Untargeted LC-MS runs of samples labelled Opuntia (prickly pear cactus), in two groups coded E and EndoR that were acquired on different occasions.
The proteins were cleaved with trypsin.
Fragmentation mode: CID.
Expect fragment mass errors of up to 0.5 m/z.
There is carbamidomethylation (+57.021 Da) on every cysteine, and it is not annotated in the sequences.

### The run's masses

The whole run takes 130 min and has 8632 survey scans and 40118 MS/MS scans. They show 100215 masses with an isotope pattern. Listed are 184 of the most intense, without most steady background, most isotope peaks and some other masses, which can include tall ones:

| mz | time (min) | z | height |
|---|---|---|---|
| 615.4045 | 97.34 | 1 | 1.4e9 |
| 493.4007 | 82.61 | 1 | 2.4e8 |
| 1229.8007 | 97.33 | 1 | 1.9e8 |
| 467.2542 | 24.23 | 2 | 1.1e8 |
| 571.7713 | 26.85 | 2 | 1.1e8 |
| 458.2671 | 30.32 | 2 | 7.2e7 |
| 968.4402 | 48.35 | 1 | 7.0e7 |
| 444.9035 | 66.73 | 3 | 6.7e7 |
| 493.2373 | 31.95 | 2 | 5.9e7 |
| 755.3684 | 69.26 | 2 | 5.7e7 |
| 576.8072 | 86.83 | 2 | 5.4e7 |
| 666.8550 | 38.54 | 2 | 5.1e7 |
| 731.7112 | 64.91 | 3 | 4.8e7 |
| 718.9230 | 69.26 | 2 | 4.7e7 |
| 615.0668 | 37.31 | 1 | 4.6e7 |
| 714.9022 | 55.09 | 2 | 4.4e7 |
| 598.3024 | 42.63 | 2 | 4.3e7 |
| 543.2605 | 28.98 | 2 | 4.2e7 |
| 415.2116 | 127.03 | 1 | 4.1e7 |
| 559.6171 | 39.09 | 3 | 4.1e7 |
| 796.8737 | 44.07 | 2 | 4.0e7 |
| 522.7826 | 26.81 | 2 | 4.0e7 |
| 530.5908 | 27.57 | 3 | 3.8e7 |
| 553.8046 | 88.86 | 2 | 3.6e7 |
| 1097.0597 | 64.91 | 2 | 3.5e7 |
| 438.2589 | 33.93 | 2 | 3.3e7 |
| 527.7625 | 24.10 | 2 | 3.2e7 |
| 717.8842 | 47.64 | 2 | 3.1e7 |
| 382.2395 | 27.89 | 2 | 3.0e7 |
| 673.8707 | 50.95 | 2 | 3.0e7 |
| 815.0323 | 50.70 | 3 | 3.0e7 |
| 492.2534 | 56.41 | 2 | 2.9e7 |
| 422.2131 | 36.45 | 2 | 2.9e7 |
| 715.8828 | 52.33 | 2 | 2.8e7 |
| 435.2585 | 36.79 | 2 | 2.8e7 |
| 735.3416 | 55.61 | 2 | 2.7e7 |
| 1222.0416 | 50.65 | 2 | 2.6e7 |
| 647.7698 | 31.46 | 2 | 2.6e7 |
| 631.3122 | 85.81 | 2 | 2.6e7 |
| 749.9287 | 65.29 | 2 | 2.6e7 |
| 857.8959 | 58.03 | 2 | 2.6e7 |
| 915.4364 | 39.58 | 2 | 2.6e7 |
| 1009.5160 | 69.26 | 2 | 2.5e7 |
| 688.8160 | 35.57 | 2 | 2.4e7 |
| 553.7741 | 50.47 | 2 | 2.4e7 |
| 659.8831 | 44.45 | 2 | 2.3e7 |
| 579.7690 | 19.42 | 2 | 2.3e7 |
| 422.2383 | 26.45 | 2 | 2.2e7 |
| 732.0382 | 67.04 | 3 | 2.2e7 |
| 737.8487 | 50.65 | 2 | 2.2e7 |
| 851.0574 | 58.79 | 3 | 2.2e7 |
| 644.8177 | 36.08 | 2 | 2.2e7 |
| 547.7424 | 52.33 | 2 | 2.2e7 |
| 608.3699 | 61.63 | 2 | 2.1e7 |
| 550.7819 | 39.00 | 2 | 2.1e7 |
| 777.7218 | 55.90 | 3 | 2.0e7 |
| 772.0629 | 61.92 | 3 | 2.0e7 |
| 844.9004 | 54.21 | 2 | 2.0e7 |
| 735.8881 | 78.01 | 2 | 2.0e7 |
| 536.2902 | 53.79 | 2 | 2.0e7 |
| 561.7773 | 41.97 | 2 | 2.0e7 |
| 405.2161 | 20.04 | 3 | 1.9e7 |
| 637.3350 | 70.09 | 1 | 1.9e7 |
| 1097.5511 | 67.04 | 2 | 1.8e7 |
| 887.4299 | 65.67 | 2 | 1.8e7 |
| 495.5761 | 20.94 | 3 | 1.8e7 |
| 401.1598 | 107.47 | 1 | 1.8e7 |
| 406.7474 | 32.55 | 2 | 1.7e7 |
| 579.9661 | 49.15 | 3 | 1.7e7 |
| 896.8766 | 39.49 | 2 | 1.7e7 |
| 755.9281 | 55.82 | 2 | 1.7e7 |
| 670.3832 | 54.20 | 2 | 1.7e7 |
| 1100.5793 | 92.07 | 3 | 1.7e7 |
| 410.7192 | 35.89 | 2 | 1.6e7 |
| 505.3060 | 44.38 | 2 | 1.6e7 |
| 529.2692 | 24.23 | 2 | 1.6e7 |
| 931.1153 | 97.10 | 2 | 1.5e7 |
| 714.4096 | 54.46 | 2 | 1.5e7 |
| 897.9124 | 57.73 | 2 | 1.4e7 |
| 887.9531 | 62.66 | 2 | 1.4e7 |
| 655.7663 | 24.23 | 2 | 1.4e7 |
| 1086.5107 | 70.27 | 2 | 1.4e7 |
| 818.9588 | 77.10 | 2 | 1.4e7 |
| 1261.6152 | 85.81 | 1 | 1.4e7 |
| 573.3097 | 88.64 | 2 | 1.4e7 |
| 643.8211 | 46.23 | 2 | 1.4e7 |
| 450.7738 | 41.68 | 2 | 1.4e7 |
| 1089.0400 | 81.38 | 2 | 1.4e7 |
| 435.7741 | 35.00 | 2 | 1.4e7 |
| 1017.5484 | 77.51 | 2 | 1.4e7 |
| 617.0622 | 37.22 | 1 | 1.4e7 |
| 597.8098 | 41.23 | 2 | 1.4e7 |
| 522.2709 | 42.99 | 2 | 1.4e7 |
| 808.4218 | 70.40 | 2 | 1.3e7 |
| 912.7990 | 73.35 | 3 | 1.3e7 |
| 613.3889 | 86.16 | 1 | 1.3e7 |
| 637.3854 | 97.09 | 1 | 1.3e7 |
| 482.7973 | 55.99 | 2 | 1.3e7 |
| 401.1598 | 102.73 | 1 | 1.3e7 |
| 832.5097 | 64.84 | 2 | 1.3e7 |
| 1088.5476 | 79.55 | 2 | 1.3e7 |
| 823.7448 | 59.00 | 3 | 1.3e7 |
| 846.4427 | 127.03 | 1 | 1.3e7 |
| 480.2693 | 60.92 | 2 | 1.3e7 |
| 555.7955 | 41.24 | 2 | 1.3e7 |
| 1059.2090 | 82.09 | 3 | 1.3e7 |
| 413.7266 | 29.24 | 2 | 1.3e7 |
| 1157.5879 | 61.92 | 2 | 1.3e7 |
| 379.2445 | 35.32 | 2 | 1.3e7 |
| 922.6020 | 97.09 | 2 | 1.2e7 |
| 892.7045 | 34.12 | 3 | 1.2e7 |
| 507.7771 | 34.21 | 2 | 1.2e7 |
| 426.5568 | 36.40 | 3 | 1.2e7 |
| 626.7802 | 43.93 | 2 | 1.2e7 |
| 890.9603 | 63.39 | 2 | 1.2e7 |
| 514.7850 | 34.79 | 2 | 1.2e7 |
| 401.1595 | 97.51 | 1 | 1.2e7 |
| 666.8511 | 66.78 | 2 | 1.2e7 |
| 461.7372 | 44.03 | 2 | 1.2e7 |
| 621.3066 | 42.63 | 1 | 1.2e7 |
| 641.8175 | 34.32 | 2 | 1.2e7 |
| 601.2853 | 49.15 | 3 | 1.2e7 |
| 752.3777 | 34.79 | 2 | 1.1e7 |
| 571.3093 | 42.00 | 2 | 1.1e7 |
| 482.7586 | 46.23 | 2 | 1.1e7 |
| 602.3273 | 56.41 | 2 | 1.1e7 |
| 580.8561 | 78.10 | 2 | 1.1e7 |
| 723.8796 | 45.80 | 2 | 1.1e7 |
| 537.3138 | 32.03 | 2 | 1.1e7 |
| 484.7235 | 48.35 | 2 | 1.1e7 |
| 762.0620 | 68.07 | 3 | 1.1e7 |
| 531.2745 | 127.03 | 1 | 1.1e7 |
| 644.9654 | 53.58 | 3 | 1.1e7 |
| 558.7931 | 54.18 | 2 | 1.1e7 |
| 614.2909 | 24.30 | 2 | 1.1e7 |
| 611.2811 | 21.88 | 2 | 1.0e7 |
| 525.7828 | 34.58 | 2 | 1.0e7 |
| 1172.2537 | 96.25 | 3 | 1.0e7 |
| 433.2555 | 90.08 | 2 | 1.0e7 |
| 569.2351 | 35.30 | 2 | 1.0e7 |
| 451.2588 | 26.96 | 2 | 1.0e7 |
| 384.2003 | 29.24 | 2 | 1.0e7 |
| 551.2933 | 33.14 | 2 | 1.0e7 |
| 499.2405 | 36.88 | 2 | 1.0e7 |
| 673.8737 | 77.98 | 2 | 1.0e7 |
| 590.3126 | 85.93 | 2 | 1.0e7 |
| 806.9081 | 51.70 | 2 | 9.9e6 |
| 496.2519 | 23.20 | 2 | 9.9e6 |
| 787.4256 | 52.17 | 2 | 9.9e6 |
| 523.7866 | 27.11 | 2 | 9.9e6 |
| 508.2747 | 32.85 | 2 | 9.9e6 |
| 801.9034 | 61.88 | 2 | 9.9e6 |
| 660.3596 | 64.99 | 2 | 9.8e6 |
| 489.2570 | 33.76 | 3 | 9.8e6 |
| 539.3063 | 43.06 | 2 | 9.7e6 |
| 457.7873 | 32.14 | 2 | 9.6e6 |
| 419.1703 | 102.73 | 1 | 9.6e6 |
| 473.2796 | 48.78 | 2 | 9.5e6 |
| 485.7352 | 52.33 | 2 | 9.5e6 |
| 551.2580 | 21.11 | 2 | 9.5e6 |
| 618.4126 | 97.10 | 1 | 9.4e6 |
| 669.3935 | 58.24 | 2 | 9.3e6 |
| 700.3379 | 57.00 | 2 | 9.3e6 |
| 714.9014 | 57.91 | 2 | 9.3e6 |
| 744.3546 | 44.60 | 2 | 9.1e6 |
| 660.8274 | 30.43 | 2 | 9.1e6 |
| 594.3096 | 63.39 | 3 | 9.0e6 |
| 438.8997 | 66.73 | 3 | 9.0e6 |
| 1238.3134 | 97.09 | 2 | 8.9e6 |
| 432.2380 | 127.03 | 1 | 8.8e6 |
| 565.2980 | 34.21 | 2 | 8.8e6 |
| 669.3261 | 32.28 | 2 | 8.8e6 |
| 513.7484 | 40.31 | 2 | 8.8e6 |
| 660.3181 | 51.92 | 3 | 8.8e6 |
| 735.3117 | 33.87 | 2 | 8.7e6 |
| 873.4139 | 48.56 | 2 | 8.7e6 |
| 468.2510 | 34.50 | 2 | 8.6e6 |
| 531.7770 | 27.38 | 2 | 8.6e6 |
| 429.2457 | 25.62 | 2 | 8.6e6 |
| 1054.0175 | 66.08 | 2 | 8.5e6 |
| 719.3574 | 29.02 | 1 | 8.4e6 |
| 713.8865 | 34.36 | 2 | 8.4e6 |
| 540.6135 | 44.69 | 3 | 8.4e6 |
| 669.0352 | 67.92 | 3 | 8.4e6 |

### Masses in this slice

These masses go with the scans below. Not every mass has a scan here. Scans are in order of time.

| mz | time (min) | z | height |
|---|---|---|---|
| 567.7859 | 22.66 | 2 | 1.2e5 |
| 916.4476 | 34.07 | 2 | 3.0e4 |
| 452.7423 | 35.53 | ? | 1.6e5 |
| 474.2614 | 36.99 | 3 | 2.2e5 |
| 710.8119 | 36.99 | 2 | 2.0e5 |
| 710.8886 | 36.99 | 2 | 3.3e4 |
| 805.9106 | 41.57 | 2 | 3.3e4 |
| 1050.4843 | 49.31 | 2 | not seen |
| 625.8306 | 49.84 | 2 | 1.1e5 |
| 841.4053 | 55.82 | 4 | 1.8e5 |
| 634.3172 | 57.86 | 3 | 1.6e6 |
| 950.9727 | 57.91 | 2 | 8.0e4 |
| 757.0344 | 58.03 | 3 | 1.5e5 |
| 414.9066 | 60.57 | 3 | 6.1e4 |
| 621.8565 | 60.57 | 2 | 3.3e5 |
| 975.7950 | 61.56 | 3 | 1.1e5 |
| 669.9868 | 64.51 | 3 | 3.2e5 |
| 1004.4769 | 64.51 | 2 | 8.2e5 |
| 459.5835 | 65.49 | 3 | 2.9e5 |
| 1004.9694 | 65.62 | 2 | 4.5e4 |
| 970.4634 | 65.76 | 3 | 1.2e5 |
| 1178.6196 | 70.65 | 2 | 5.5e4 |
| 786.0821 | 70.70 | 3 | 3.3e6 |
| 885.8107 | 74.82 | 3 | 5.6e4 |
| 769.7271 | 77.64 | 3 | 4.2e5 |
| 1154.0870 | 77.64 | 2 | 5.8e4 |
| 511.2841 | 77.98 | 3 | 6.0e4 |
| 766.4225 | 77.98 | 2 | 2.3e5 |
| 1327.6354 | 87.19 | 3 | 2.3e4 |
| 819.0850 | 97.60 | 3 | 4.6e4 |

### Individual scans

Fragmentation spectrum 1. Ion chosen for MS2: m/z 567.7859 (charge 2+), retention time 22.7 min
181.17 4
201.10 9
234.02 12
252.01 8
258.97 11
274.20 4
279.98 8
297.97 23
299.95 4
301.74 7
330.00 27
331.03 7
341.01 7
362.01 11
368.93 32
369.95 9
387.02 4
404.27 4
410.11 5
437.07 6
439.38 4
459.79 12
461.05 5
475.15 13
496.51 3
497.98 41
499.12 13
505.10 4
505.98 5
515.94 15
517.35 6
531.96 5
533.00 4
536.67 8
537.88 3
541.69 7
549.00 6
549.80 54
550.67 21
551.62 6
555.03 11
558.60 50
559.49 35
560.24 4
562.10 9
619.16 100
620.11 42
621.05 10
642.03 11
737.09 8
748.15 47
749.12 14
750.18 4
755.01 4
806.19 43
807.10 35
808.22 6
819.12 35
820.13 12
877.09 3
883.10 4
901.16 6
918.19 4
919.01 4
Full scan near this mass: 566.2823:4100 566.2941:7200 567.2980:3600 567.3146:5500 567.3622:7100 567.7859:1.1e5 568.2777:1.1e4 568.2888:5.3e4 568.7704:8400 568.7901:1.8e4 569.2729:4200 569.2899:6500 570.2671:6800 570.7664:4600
Potential peptides:
1. ESVAEGSLQSK (firm)
Annotated peaks:
- 234.02: y2
- 297.97: b3-H2O
- 362.01: y3
- 368.93: b4-H2O
- 369.95: b4-H2O isotope
- 387.02: b4
- 410.11: y8^2+
- 459.79: y9^2+
- 475.15: y4
- 497.98: b5-H2O
- 499.12: b5-H2O isotope
- 515.94: b5
- 555.03: b6-H2O
- 558.60: precursor-H2O^2+
- 562.10: y5
- 619.16: y6
- 620.11: y6 isotope
- 642.03: b7-H2O
- 748.15: y7
- 749.12: y7 isotope
- 819.12: y8
- 820.13: y8 isotope
- 901.16: b9

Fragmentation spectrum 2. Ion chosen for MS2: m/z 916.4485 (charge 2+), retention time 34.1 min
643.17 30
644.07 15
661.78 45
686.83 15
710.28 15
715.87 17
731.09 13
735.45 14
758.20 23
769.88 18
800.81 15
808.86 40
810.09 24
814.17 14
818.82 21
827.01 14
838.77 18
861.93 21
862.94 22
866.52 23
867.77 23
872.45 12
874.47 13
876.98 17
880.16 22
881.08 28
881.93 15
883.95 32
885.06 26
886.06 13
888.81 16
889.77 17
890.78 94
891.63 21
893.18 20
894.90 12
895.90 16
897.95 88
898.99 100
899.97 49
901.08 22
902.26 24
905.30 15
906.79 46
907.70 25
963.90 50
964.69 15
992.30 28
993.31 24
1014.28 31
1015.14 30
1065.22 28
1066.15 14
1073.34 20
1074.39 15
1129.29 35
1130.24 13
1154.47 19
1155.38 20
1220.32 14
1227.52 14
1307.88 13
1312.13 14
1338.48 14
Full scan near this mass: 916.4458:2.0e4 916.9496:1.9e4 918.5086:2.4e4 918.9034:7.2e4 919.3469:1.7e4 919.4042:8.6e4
Potential peptides: none found

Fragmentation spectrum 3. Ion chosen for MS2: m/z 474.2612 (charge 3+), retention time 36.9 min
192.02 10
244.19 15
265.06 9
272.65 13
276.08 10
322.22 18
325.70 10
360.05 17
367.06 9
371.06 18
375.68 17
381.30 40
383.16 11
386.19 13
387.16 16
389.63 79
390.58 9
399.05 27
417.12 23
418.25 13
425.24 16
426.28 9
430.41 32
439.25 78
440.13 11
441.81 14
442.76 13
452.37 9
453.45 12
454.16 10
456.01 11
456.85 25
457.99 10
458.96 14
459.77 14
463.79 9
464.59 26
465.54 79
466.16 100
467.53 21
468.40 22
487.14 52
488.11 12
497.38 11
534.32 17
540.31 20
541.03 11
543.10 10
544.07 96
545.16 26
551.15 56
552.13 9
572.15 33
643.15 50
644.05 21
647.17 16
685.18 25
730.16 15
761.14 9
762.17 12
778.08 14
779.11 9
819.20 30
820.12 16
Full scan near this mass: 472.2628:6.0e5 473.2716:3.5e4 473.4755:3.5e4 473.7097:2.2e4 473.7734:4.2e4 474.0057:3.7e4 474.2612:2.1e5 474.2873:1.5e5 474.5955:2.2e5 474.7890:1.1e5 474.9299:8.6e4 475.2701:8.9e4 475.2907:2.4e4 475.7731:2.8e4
Potential peptides:
1. VNHIWQVGPGVSK (good)
Annotated peaks:
- 272.65: y6^2+
- 322.22: y7^2+
- 325.70: b5^2+
- 386.19: y8^2+
- 389.63: b6^2+
- 439.25: b7^2+
- 467.53: b8^2+
- 487.14: y5
- 488.11: y5 isotope
- 544.07: y6
- 545.16: y6 isotope
- 643.15: y7
- 644.05: y7 isotope

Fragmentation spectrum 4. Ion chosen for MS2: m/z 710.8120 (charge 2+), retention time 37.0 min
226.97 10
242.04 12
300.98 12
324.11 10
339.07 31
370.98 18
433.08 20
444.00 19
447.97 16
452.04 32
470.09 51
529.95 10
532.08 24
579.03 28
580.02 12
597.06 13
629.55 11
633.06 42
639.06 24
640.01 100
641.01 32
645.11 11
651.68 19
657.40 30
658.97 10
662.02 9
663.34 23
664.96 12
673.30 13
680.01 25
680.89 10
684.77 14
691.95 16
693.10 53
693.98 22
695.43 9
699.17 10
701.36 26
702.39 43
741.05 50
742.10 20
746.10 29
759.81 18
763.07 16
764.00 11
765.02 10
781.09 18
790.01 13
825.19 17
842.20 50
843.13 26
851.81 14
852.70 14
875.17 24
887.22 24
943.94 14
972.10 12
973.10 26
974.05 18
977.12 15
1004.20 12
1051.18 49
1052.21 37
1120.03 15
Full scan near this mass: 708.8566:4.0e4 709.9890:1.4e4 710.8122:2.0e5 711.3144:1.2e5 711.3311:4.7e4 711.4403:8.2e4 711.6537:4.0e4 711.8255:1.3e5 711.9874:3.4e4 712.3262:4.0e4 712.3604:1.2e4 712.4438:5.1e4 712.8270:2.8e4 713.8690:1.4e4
Potential peptides:
1. DGQFMTTPVSHSGG (firm)
Annotated peaks:
- 300.98: b3
- 370.98: y8^2+
- 444.00: y5
- 447.97: b4
- 579.03: b5
- 580.02: b5 isotope
- 640.01: y7
- 641.01: y7 isotope
- 662.02: b6-H2O
- 680.01: b6
- 680.89: b6 isotope
- 702.39: precursor-NH3^2+
- 741.05: y8
- 742.10: y8 isotope
- 763.07: b7-H2O
- 781.09: b7
- 842.20: y9
- 843.13: y9 isotope
- 973.10: y10
- 974.05: y10 isotope
- 977.12: b9

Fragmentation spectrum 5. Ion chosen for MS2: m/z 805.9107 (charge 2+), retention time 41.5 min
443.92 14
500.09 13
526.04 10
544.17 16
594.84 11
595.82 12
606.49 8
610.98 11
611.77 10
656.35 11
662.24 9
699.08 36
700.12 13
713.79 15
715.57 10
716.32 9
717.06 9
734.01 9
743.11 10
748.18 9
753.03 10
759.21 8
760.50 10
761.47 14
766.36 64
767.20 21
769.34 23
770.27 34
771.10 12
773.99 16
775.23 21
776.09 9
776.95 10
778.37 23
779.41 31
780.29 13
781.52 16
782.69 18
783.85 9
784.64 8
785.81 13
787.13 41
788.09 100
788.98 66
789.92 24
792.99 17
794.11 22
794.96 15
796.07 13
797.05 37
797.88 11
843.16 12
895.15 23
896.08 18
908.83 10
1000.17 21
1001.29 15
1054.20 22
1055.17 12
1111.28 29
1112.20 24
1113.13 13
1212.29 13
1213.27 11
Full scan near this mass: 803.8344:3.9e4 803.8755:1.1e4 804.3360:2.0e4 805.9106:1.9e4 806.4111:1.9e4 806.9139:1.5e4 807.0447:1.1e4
Potential peptides:
1. AIDVTGPNGSPIQDAR (firm)
Annotated peaks:
- 500.09: b5
- 656.35: y13^2+
- 699.08: y6
- 700.12: y6 isotope
- 713.79: y14^2+
- 770.27: y15^2+
- 797.05: precursor-H2O^2+
- 843.16: y8
- 895.15: b10-NH3
- 1054.20: y10
- 1055.17: y10 isotope
- 1111.28: y11
- 1112.20: y11 isotope
- 1212.29: y12
- 1213.27: y12 isotope

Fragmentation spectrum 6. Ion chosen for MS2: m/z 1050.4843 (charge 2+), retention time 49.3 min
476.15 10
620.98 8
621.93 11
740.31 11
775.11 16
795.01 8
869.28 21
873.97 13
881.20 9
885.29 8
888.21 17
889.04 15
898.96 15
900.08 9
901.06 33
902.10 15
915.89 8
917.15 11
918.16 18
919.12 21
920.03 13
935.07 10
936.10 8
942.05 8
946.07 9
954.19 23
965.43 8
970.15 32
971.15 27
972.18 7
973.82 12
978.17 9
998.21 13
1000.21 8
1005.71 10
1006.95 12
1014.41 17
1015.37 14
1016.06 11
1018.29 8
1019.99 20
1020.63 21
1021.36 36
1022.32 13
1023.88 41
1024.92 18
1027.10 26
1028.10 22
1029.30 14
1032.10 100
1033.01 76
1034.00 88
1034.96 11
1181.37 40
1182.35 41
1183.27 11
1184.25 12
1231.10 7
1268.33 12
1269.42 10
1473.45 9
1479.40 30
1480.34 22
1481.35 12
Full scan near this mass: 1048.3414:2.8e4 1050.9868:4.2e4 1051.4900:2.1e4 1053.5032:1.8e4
Potential peptides:
1. ESSSDDPNSPPVIEAVDVDK (good)
Annotated peaks:
- 476.15: y4
- 620.98: b6
- 740.31: y14^2+
- 775.11: y7
- 888.21: y8
- 898.96: y17^2+
- 901.06: b9-H2O
- 919.12: b9
- 920.03: b9 isotope
- 942.05: y18^2+
- 998.21: b10-H2O
- 1016.06: b10
- 1181.37: y11
- 1184.25: a12
- 1268.33: y12
- 1269.42: y12 isotope
- 1479.40: y14
- 1480.34: y14 isotope

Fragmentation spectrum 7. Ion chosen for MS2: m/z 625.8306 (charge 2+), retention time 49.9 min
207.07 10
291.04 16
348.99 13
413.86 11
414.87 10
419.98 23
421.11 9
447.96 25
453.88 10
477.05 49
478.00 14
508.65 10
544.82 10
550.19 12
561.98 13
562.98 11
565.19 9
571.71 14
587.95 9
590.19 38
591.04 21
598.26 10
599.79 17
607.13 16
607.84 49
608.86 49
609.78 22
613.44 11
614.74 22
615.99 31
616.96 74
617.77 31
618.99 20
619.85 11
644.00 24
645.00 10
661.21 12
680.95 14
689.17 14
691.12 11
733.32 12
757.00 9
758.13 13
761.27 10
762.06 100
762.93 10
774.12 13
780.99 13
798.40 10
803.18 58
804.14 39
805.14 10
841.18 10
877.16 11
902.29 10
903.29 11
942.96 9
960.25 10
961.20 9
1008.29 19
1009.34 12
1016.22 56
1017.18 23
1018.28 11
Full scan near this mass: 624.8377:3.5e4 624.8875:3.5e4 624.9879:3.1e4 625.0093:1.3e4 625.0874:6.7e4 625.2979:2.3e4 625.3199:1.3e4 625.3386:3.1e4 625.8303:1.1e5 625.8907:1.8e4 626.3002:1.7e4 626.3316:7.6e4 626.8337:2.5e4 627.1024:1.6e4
Potential peptides:
1. YANVNVIWSGK (firm)
Annotated peaks:
- 291.04: y3
- 348.99: b3
- 419.98: a4
- 447.96: b4
- 477.05: y4
- 478.00: y4 isotope
- 508.65: y9^2+
- 561.98: b5
- 590.19: y5
- 616.96: precursor-H2O^2+
- 661.21: b6
- 689.17: y6
- 774.12: b7
- 803.18: y7
- 902.29: y8
- 960.25: b8
- 1016.22: y9
- 1017.18: y9 isotope

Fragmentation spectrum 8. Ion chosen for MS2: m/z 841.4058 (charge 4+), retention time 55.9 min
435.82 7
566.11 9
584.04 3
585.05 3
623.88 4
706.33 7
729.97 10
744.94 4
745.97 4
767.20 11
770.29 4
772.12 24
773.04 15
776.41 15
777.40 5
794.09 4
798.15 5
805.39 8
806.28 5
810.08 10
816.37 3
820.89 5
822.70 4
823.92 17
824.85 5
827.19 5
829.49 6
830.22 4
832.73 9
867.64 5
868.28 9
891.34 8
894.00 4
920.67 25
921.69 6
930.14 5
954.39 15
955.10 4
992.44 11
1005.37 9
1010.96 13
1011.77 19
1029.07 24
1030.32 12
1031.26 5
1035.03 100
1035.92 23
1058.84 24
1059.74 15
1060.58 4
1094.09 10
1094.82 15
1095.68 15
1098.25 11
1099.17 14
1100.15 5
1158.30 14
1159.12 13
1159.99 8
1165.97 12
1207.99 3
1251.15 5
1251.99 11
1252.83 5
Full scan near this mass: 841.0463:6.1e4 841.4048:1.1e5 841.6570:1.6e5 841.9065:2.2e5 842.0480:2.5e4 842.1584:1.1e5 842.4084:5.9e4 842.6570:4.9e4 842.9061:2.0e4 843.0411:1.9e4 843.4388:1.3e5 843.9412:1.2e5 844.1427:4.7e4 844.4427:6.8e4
Potential peptides:
1. FLAGNTSAVSVQAGDSAQMAFTHCGESPLRPR (firm)
Annotated peaks:
- 894.00: y15^2+
- 954.39: y27^3+ or b20^2+
- 992.44: y28^3+
- 1035.03: y30^3+
- 1058.84: y19^2+
- 1094.82: y20^2+
- 1207.99: y22^2+
- 1251.99: y23^2+

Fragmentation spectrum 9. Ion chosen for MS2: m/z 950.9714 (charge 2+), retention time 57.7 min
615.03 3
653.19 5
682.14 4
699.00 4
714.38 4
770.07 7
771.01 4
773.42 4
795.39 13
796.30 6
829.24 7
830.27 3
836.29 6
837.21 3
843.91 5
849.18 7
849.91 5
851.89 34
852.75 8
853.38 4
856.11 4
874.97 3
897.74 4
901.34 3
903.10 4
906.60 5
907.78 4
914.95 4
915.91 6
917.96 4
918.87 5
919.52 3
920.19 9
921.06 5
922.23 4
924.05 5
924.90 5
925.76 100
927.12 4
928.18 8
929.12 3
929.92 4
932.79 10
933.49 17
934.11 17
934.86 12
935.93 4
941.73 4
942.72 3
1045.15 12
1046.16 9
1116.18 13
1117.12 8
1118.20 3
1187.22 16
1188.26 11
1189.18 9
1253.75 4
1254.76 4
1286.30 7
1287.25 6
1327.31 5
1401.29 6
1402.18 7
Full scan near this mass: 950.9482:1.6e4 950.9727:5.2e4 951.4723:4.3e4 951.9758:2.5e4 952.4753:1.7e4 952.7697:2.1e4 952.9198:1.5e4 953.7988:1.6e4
Potential peptides:
1. VVIGMDVAASEFYKEDK (firm)
Annotated peaks:
- 615.03: b6
- 682.14: y5
- 795.39: y14^2+
- 829.24: y6
- 830.27: y6 isotope
- 851.89: y15^2+
- 856.11: b9
- 1045.15: y8
- 1046.16: y8 isotope
- 1116.18: y9
- 1117.12: y9 isotope
- 1187.22: y10
- 1188.26: y10 isotope
- 1286.30: y11
- 1287.25: y11 isotope
- 1401.29: y12

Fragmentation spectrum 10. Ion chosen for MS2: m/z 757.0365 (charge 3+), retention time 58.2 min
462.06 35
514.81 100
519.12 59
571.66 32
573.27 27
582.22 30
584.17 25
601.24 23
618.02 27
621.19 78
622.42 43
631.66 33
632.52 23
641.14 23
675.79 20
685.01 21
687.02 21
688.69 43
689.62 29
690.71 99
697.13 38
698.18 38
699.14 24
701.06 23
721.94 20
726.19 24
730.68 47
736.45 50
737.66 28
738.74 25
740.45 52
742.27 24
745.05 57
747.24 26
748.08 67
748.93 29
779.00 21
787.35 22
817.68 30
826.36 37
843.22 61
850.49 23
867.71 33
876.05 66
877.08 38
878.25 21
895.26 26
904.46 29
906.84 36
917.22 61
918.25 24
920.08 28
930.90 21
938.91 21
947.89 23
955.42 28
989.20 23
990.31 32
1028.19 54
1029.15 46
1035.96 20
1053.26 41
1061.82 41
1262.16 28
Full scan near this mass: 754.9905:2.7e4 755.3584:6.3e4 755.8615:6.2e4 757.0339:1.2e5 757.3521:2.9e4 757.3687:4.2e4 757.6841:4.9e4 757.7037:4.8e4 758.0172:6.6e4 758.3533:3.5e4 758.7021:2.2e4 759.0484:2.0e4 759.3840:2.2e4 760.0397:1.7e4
Potential peptides:
1. EPMVIGHECAGVIEEVGSEVK (good)
Annotated peaks:
- 462.06: y4
- 519.12: y5
- 573.27: y11^2+
- 582.22: b11-H2O^2+
- 601.24: y6-NH3
- 618.02: y6
- 641.14: b12^2+
- 688.69: y13^2+
- 697.13: b13^2+
- 747.24: y7
- 826.36: b15^2+
- 850.49: y16^2+
- 876.05: b16^2+ or y8
- 895.26: b17-H2O^2+
- 904.46: b17^2+
- 906.84: y17^2+
- 938.91: b18-H2O^2+
- 989.20: y9
- 1053.26: b9
- 1061.82: b20^2+

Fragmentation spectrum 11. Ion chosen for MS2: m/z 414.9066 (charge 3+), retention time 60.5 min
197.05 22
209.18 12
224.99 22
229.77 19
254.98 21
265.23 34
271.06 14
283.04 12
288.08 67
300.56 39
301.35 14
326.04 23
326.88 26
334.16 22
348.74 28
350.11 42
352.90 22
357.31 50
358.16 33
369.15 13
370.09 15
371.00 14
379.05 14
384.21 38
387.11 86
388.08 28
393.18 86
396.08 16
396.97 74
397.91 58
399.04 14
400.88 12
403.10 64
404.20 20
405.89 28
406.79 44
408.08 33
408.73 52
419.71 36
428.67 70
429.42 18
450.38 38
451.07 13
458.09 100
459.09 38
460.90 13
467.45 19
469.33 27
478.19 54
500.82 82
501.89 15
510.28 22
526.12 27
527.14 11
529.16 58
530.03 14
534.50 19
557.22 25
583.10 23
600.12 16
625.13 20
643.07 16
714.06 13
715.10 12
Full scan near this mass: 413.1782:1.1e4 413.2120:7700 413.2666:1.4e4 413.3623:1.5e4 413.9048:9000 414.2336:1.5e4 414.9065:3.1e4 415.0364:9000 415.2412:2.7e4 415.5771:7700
Potential peptides:
1. EITAEVAAAVLR (firm)
Annotated peaks:
- 224.99: b2-H2O
- 288.08: y2
- 300.56: y6^2+
- 326.04: b3-H2O
- 350.11: y7^2+
- 369.15: y3-H2O
- 384.21: b8-H2O^2+
- 387.11: y3
- 388.08: y3 isotope
- 393.18: b8^2+
- 408.73: precursor-H2O^3+
- 428.67: b9^2+
- 450.38: y9^2+
- 458.09: y4
- 459.09: y4 isotope
- 478.19: b10^2+
- 500.82: y10^2+
- 529.16: y5
- 530.03: y5 isotope
- 557.22: y11^2+
- 600.12: y6
- 643.07: b6

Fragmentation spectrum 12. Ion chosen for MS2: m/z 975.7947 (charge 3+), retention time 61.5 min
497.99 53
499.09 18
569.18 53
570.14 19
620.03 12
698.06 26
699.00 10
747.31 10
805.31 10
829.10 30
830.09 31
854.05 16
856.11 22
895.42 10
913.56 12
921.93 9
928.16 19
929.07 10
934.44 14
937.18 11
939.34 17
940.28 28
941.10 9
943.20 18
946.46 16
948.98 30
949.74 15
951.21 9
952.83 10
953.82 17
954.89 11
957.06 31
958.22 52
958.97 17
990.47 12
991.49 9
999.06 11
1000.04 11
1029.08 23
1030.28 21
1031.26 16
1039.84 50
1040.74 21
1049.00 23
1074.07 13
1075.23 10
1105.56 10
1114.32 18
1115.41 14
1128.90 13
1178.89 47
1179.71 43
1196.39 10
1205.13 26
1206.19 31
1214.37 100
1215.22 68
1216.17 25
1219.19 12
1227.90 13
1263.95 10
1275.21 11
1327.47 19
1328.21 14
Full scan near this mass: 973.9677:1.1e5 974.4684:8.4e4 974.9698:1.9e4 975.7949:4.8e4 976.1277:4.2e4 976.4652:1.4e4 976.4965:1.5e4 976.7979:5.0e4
Potential peptides:
1. VAAASAAQCLHAPM[+15.9949]VDTWTVMEAPEPR (firm)
Annotated peaks:
- 497.99: y4
- 499.09: y4 isotope
- 569.18: y5
- 570.14: y5 isotope
- 698.06: y6
- 699.00: y6 isotope
- 805.31: b16^2+
- 829.10: y7
- 830.09: b9
- 856.11: b17^2+
- 928.16: y8
- 929.07: y8 isotope
- 943.20: b10
- 948.98: b18^2+
- 1049.00: b20^2+
- 1114.32: b21^2+
- 1178.89: b22^2+
- 1214.37: b23^2+
- 1227.90: y21^2+
- 1327.47: b25^2+

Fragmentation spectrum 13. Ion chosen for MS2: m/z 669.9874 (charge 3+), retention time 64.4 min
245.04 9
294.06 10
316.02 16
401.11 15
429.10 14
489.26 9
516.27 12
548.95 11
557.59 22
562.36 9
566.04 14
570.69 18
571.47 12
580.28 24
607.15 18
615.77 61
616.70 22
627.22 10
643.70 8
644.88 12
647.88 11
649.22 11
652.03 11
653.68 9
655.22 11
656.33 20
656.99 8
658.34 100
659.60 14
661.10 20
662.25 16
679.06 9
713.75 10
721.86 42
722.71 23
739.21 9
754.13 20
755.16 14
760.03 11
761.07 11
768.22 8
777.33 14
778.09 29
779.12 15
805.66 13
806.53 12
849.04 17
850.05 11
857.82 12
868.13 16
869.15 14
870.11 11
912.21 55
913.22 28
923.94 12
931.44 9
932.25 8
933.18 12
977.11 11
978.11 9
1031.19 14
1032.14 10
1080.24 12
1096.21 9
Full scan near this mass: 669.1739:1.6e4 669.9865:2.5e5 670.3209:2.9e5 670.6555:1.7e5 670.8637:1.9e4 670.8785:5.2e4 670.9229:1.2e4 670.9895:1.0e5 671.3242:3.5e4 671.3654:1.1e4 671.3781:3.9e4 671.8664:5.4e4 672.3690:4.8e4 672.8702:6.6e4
Potential peptides:
1. GSGSNYIVAQYNSPFEFK (firm)
Annotated peaks:
- 294.06: y2
- 489.26: b10^2+
- 548.95: b6-NH3
- 566.04: b6
- 570.69: b11^2+
- 580.28: y9^2+
- 615.77: y10^2+
- 661.10: b7-H2O
- 679.06: b7
- 721.86: y12^2+
- 754.13: y6
- 778.09: b8
- 779.12: b8 isotope
- 857.82: b16^2+
- 868.13: y7
- 931.44: b17^2+
- 1031.19: y8
- 1032.14: y8 isotope

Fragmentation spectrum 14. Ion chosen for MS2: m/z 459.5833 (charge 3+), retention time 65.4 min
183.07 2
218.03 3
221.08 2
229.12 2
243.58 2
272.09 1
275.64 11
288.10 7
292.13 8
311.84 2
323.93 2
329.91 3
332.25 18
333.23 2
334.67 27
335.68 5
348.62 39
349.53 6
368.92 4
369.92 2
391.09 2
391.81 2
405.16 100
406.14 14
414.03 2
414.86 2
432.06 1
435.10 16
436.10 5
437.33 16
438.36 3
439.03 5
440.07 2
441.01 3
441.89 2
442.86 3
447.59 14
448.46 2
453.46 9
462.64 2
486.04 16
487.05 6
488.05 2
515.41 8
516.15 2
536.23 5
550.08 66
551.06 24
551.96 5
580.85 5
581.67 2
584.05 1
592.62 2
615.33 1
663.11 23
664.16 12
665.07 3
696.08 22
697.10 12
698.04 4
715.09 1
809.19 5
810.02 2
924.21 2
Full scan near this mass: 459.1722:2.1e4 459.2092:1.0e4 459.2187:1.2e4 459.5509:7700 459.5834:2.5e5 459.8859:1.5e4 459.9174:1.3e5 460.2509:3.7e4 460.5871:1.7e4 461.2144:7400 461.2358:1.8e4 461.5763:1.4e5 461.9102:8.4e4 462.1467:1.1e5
Potential peptides:
1. ESMRPLLDFLR (firm)
Annotated peaks:
- 218.03: y3^2+
- 275.64: y4^2+
- 288.10: y2
- 329.91: b3-H2O
- 332.25: y5^2+
- 348.62: b6-H2O^2+
- 405.16: b7-H2O^2+
- 435.10: y3
- 436.10: y3 isotope
- 437.33: y7^2+
- 453.46: precursor-H2O^3+
- 486.04: b4-H2O
- 515.41: y8^2+
- 550.08: y4
- 551.06: y4 isotope
- 580.85: y9^2+
- 663.11: y5
- 664.16: y5 isotope

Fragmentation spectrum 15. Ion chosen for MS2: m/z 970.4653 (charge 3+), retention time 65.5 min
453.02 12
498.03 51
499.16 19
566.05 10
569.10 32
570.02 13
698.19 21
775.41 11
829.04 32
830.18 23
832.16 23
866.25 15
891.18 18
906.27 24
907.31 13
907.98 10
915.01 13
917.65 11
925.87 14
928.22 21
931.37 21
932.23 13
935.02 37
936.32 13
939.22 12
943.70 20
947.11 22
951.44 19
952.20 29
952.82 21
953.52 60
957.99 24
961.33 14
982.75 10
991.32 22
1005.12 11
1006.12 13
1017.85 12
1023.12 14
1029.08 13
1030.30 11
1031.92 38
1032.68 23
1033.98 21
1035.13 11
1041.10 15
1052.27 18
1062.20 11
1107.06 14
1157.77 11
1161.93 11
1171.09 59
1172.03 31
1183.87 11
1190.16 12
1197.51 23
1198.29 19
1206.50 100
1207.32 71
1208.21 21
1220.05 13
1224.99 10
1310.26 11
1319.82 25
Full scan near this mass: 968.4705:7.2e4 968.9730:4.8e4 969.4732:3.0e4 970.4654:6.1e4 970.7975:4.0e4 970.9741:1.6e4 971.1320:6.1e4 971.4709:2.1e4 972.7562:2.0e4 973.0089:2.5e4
Compared with scan 12, this peptide measures about 15.99 Da lighter. Recurring here: scan 12's y4, y5, y6, y7 and y8. Shifted by that mass, divided by the ion's charge: that scan's b20^2+ to 1041.10, b22^2+ to 1171.09, b23^2+ to 1206.50, y21^2+ to 1220.05.
Potential peptides:
1. VAAASAAQCLHAPMVDTWTVMEAPEPR (good)
Annotated peaks:
- 453.02: b6-H2O
- 498.03: y4
- 499.16: y4 isotope
- 569.10: y5
- 570.02: y5 isotope
- 698.19: y6
- 829.04: y7
- 928.22: y8
- 991.32: b19^2+
- 1041.10: b20^2+
- 1171.09: b22^2+
- 1206.50: b23^2+
- 1220.05: y21^2+

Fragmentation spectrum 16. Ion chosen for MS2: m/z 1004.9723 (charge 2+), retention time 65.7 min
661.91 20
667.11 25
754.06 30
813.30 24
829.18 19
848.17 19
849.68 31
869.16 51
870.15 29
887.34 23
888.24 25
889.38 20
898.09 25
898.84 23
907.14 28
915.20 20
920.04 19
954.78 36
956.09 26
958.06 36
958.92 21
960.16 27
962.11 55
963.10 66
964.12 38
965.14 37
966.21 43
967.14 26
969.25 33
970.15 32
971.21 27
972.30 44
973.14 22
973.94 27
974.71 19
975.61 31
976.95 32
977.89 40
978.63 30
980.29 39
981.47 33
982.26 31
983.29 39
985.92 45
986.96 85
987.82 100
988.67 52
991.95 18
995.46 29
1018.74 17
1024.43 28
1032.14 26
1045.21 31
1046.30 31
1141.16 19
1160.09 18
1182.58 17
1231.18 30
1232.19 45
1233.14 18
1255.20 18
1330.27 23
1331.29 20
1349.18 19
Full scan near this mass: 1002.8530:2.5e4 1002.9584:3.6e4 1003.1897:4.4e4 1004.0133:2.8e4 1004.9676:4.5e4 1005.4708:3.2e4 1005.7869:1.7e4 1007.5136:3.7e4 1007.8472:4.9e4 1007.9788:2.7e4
Potential peptides: none found

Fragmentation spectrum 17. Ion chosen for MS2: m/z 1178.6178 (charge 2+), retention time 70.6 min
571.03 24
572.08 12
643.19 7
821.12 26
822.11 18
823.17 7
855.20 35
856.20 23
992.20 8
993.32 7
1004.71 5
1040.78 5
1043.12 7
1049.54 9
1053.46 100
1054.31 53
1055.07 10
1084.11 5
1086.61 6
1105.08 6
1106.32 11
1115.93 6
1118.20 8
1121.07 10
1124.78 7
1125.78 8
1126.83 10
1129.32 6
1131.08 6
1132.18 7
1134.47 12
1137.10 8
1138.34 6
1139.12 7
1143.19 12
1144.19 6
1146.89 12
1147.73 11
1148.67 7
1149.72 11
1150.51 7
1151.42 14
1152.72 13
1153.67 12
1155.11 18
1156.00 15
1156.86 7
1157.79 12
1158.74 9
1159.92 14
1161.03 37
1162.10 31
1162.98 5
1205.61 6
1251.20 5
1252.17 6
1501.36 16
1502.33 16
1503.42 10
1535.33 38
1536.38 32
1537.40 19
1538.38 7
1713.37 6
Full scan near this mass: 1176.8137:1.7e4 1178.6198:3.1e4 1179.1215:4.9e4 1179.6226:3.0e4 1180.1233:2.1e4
Potential peptides:
1. LHPGGPFDPLGLANDPDQAAILK (good)
Annotated peaks:
- 643.19: y6
- 821.12: b8
- 822.11: b8 isotope
- 855.20: y8
- 856.20: y8 isotope
- 992.20: b20^2+
- 1004.71: y20^2+
- 1053.46: y21^2+
- 1155.11: y11
- 1156.00: y11 isotope
- 1501.36: b15
- 1502.33: b15 isotope

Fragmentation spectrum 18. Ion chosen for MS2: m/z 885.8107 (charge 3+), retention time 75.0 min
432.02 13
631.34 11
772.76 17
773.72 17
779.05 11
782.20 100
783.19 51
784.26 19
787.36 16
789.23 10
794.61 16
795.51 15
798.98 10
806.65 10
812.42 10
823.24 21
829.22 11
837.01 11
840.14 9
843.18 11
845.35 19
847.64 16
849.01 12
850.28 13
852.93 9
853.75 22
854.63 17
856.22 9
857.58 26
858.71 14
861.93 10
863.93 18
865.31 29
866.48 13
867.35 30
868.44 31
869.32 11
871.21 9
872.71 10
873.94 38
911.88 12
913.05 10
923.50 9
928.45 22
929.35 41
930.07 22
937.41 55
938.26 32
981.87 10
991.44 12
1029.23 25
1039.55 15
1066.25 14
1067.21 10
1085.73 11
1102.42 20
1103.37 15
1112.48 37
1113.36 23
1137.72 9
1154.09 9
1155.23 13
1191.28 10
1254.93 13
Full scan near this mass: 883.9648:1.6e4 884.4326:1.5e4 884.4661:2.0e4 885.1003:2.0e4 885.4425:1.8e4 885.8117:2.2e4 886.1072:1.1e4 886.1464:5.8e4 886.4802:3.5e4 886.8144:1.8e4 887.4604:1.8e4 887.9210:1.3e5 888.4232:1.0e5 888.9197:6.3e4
Potential peptides:
1. SAKPGLQFIDNSLFAGNLPPELAQK (good)
Annotated peaks:
- 782.20: y7
- 783.19: y7 isotope
- 812.42: b8-NH3
- 857.58: y16^2+
- 937.41: b18^2+
- 1039.55: b10-H2O
- 1137.72: y11
- 1191.28: b23^2+

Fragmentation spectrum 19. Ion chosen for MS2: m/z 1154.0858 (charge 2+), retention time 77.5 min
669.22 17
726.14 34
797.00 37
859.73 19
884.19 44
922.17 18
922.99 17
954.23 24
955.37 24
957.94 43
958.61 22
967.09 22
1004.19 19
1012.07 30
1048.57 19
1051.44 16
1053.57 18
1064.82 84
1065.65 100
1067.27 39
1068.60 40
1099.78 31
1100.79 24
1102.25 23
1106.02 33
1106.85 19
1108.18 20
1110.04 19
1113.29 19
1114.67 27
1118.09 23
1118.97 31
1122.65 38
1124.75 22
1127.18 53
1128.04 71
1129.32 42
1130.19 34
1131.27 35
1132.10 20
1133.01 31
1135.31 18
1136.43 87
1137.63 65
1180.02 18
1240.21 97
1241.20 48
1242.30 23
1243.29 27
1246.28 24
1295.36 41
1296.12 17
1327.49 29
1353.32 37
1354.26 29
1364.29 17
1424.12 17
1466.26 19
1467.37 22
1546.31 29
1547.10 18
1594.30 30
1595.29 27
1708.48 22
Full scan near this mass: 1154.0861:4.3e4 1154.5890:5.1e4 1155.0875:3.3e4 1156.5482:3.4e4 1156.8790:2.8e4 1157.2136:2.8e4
Potential peptides:
1. LAEGGTAIQLILDQSAGCGFASK (good)
Annotated peaks:
- 669.22: y6
- 726.14: y7
- 797.00: y8
- 884.19: y9
- 954.23: b10
- 1012.07: y10
- 1067.27: b11
- 1127.18: y11
- 1240.21: y12
- 1241.20: y12 isotope
- 1295.36: b13
- 1353.32: y13
- 1354.26: y13 isotope
- 1466.26: y14
- 1594.30: y15
- 1595.29: y15 isotope

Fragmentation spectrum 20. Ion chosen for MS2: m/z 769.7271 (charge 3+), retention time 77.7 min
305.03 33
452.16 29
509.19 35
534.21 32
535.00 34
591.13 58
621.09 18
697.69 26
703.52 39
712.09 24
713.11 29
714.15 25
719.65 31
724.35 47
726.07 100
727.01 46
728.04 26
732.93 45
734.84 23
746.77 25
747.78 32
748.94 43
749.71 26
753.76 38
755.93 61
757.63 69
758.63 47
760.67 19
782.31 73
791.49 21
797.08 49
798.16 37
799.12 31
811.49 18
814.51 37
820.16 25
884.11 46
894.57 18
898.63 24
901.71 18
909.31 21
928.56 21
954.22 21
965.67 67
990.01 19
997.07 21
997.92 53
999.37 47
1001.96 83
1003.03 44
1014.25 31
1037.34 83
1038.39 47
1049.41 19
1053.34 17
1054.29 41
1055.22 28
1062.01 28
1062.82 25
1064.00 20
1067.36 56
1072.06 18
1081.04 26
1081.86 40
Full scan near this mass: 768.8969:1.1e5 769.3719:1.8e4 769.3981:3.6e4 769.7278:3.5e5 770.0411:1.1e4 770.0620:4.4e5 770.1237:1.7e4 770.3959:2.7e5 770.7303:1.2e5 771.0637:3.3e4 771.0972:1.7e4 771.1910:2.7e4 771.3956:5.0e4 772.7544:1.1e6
Same neutral mass as scan 19, at another charge and at about the same time. The peaks in common include that scan's b10, b11, y7, y8 and y9.
Potential peptides:
1. LAEGGTAIQLILDQSAGCGFASK (firm)
Annotated peaks:
- 305.03: y3
- 452.16: y4
- 509.19: y5
- 534.21: b11^2+
- 591.13: b12^2+
- 621.09: y12^2+
- 712.09: b14^2+
- 713.11: b8
- 726.07: y7
- 727.01: y7 isotope
- 746.77: b15-H2O^2+
- 755.93: b15^2+
- 791.49: b16^2+
- 797.08: y8
- 820.16: b17^2+
- 884.11: y9
- 928.56: b19^2+
- 954.22: b10
- 997.92: y20^2+
- 1001.96: b20^2+
- 1037.34: b21^2+
- 1049.41: b11-H2O
- 1062.01: y21^2+
- 1067.36: b11
- 1072.06: b22-H2O^2+
- 1081.04: b22^2+

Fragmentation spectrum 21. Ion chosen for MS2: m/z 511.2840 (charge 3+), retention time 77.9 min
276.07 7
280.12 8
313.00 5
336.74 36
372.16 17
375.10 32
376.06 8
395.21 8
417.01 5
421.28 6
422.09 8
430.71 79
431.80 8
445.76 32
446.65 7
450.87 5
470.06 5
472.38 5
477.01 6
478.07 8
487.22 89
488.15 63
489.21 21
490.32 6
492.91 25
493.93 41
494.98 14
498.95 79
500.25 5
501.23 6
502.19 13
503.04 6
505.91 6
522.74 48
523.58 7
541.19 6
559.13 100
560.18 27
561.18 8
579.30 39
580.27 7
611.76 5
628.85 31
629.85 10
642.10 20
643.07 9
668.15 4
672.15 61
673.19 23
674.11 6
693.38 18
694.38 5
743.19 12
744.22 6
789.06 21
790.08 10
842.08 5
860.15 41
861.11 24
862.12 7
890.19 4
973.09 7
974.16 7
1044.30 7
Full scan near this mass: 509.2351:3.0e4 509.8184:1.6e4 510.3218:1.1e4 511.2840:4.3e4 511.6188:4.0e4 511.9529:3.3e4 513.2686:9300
Potential peptides:
1. GPGTSLEFALAIVEK (firm)
Annotated peaks:
- 276.07: y2
- 280.12: y5^2+
- 313.00: b4
- 336.74: y6^2+
- 372.16: y7^2+
- 375.10: y3
- 376.06: y3 isotope
- 395.21: b8^2+
- 430.71: b9^2+
- 445.76: y8^2+
- 470.06: y4-H2O
- 478.07: b10-H2O^2+
- 487.22: b10^2+
- 522.74: b11^2+
- 541.19: y5-H2O
- 559.13: y5
- 560.18: y5 isotope
- 579.30: b12^2+
- 628.85: b13^2+
- 642.10: b7
- 643.07: b7 isotope
- 672.15: y6
- 673.19: y6 isotope
- 693.38: b14^2+
- 743.19: y7
- 744.22: y7 isotope
- 789.06: b8
- 790.08: b8 isotope
- 860.15: b9
- 861.11: b9 isotope
- 1044.30: b11

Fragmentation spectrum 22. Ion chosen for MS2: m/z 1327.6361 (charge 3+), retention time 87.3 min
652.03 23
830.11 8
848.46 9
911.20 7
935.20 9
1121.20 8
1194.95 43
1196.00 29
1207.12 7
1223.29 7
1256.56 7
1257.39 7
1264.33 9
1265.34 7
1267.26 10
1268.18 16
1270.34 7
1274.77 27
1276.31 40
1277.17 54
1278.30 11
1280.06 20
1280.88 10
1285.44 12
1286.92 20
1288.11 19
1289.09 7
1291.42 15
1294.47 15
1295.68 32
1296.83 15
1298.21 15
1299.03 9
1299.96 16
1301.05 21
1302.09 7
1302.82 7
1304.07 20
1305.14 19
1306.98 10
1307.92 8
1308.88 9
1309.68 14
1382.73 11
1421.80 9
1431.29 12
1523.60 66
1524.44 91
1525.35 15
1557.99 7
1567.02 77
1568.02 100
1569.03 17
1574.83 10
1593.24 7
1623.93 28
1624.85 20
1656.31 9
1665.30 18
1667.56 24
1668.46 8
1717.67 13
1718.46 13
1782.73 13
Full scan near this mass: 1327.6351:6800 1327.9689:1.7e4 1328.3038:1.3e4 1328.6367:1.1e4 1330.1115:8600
Potential peptides:
1. AAFQETSLSPANLVYPLFIHEGEEDTPIGAMPGCYR (good)
Annotated peaks:
- 848.46: b8
- 911.20: y8
- 1194.95: y21^2+
- 1276.31: y22^2+
- 1304.07: y35^3+
- 1382.73: y24^2+
- 1421.80: b26-H2O^2+
- 1523.60: y27^2+
- 1567.02: y28^2+
- 1574.83: b15-H2O
- 1623.93: y29^2+
- 1656.31: b31-H2O^2+
- 1665.30: b31^2+
- 1667.56: y30^2+
- 1717.67: y31^2+
- 1782.73: y32^2+

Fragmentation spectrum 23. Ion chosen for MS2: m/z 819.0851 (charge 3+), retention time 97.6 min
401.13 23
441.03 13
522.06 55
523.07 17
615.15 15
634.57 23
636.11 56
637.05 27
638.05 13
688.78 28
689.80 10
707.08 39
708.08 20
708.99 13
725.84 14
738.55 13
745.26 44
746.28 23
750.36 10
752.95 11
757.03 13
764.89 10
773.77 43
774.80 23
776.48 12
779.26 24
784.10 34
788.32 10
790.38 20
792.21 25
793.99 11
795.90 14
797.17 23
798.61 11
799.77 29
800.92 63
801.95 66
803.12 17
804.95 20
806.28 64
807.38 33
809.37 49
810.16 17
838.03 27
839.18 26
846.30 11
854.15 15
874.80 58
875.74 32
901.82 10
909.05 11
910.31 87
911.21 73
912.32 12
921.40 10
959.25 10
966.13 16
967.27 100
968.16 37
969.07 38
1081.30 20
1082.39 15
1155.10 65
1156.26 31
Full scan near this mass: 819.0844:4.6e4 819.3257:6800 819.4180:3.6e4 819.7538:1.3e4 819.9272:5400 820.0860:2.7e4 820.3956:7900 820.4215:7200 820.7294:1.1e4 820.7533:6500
Potential peptides:
1. SGLDPHTLLDVLDLGAMANPMFK (firm)
Annotated peaks:
- 522.06: y4
- 523.07: y4 isotope
- 636.11: y5
- 637.05: y5 isotope
- 688.78: b13^2+
- 707.08: y6
- 745.26: b14^2+
- 773.77: b15^2+
- 809.37: b16^2+
- 838.03: y7
- 874.80: b17^2+ or y16^2+
- 909.05: y8
- 910.31: b18^2+
- 966.13: y9
- 967.27: b19^2+
- 1081.30: b21^2+
- 1155.10: b22^2+

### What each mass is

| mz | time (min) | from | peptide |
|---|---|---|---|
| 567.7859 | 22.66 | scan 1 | ESVAEGSLQSK |
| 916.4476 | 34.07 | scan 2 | unlabelled |
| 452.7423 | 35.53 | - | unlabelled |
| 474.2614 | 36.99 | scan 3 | VNHIWQVGPGVSK |
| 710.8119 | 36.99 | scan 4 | DGQFMTTPVSHSGG |
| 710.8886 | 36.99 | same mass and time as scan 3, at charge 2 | VNHIWQVGPGVSK |
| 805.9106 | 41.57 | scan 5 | AIDVTGPNGSPIQDAR |
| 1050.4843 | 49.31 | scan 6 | ESSSDDPNSPPVIEAVDVDK |
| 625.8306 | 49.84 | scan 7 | YANVNVIWSGK |
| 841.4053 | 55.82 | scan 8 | FLAGNTSAVSVQAGDSAQMAFTHCGESPLRPR |
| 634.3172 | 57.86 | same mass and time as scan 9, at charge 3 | VVIGMDVAASEFYKEDK |
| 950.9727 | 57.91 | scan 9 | VVIGMDVAASEFYKEDK |
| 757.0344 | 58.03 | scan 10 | EPMVIGHECAGVIEEVGSEVK |
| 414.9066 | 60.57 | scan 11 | EITAEVAAAVLR |
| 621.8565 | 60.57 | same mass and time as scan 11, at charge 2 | EITAEVAAAVLR |
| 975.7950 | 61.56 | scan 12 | VAAASAAQCLHAPM[+15.9949]VDTWTVMEAPEPR |
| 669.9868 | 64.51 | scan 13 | GSGSNYIVAQYNSPFEFK |
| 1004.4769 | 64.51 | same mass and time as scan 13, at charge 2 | GSGSNYIVAQYNSPFEFK |
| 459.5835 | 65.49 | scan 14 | ESMRPLLDFLR |
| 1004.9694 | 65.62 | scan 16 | unlabelled |
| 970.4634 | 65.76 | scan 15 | VAAASAAQCLHAPMVDTWTVMEAPEPR |
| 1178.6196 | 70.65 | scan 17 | LHPGGPFDPLGLANDPDQAAILK |
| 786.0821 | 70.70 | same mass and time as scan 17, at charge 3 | LHPGGPFDPLGLANDPDQAAILK |
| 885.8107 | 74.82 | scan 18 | SAKPGLQFIDNSLFAGNLPPELAQK |
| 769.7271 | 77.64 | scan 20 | LAEGGTAIQLILDQSAGCGFASK |
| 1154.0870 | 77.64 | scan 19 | LAEGGTAIQLILDQSAGCGFASK |
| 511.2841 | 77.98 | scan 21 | GPGTSLEFALAIVEK |
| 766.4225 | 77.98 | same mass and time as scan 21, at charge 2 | GPGTSLEFALAIVEK |
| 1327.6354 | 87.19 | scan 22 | AAFQETSLSPANLVYPLFIHEGEEDTPIGAMPGCYR |
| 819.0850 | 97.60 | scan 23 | SGLDPHTLLDVLDLGAMANPMFK |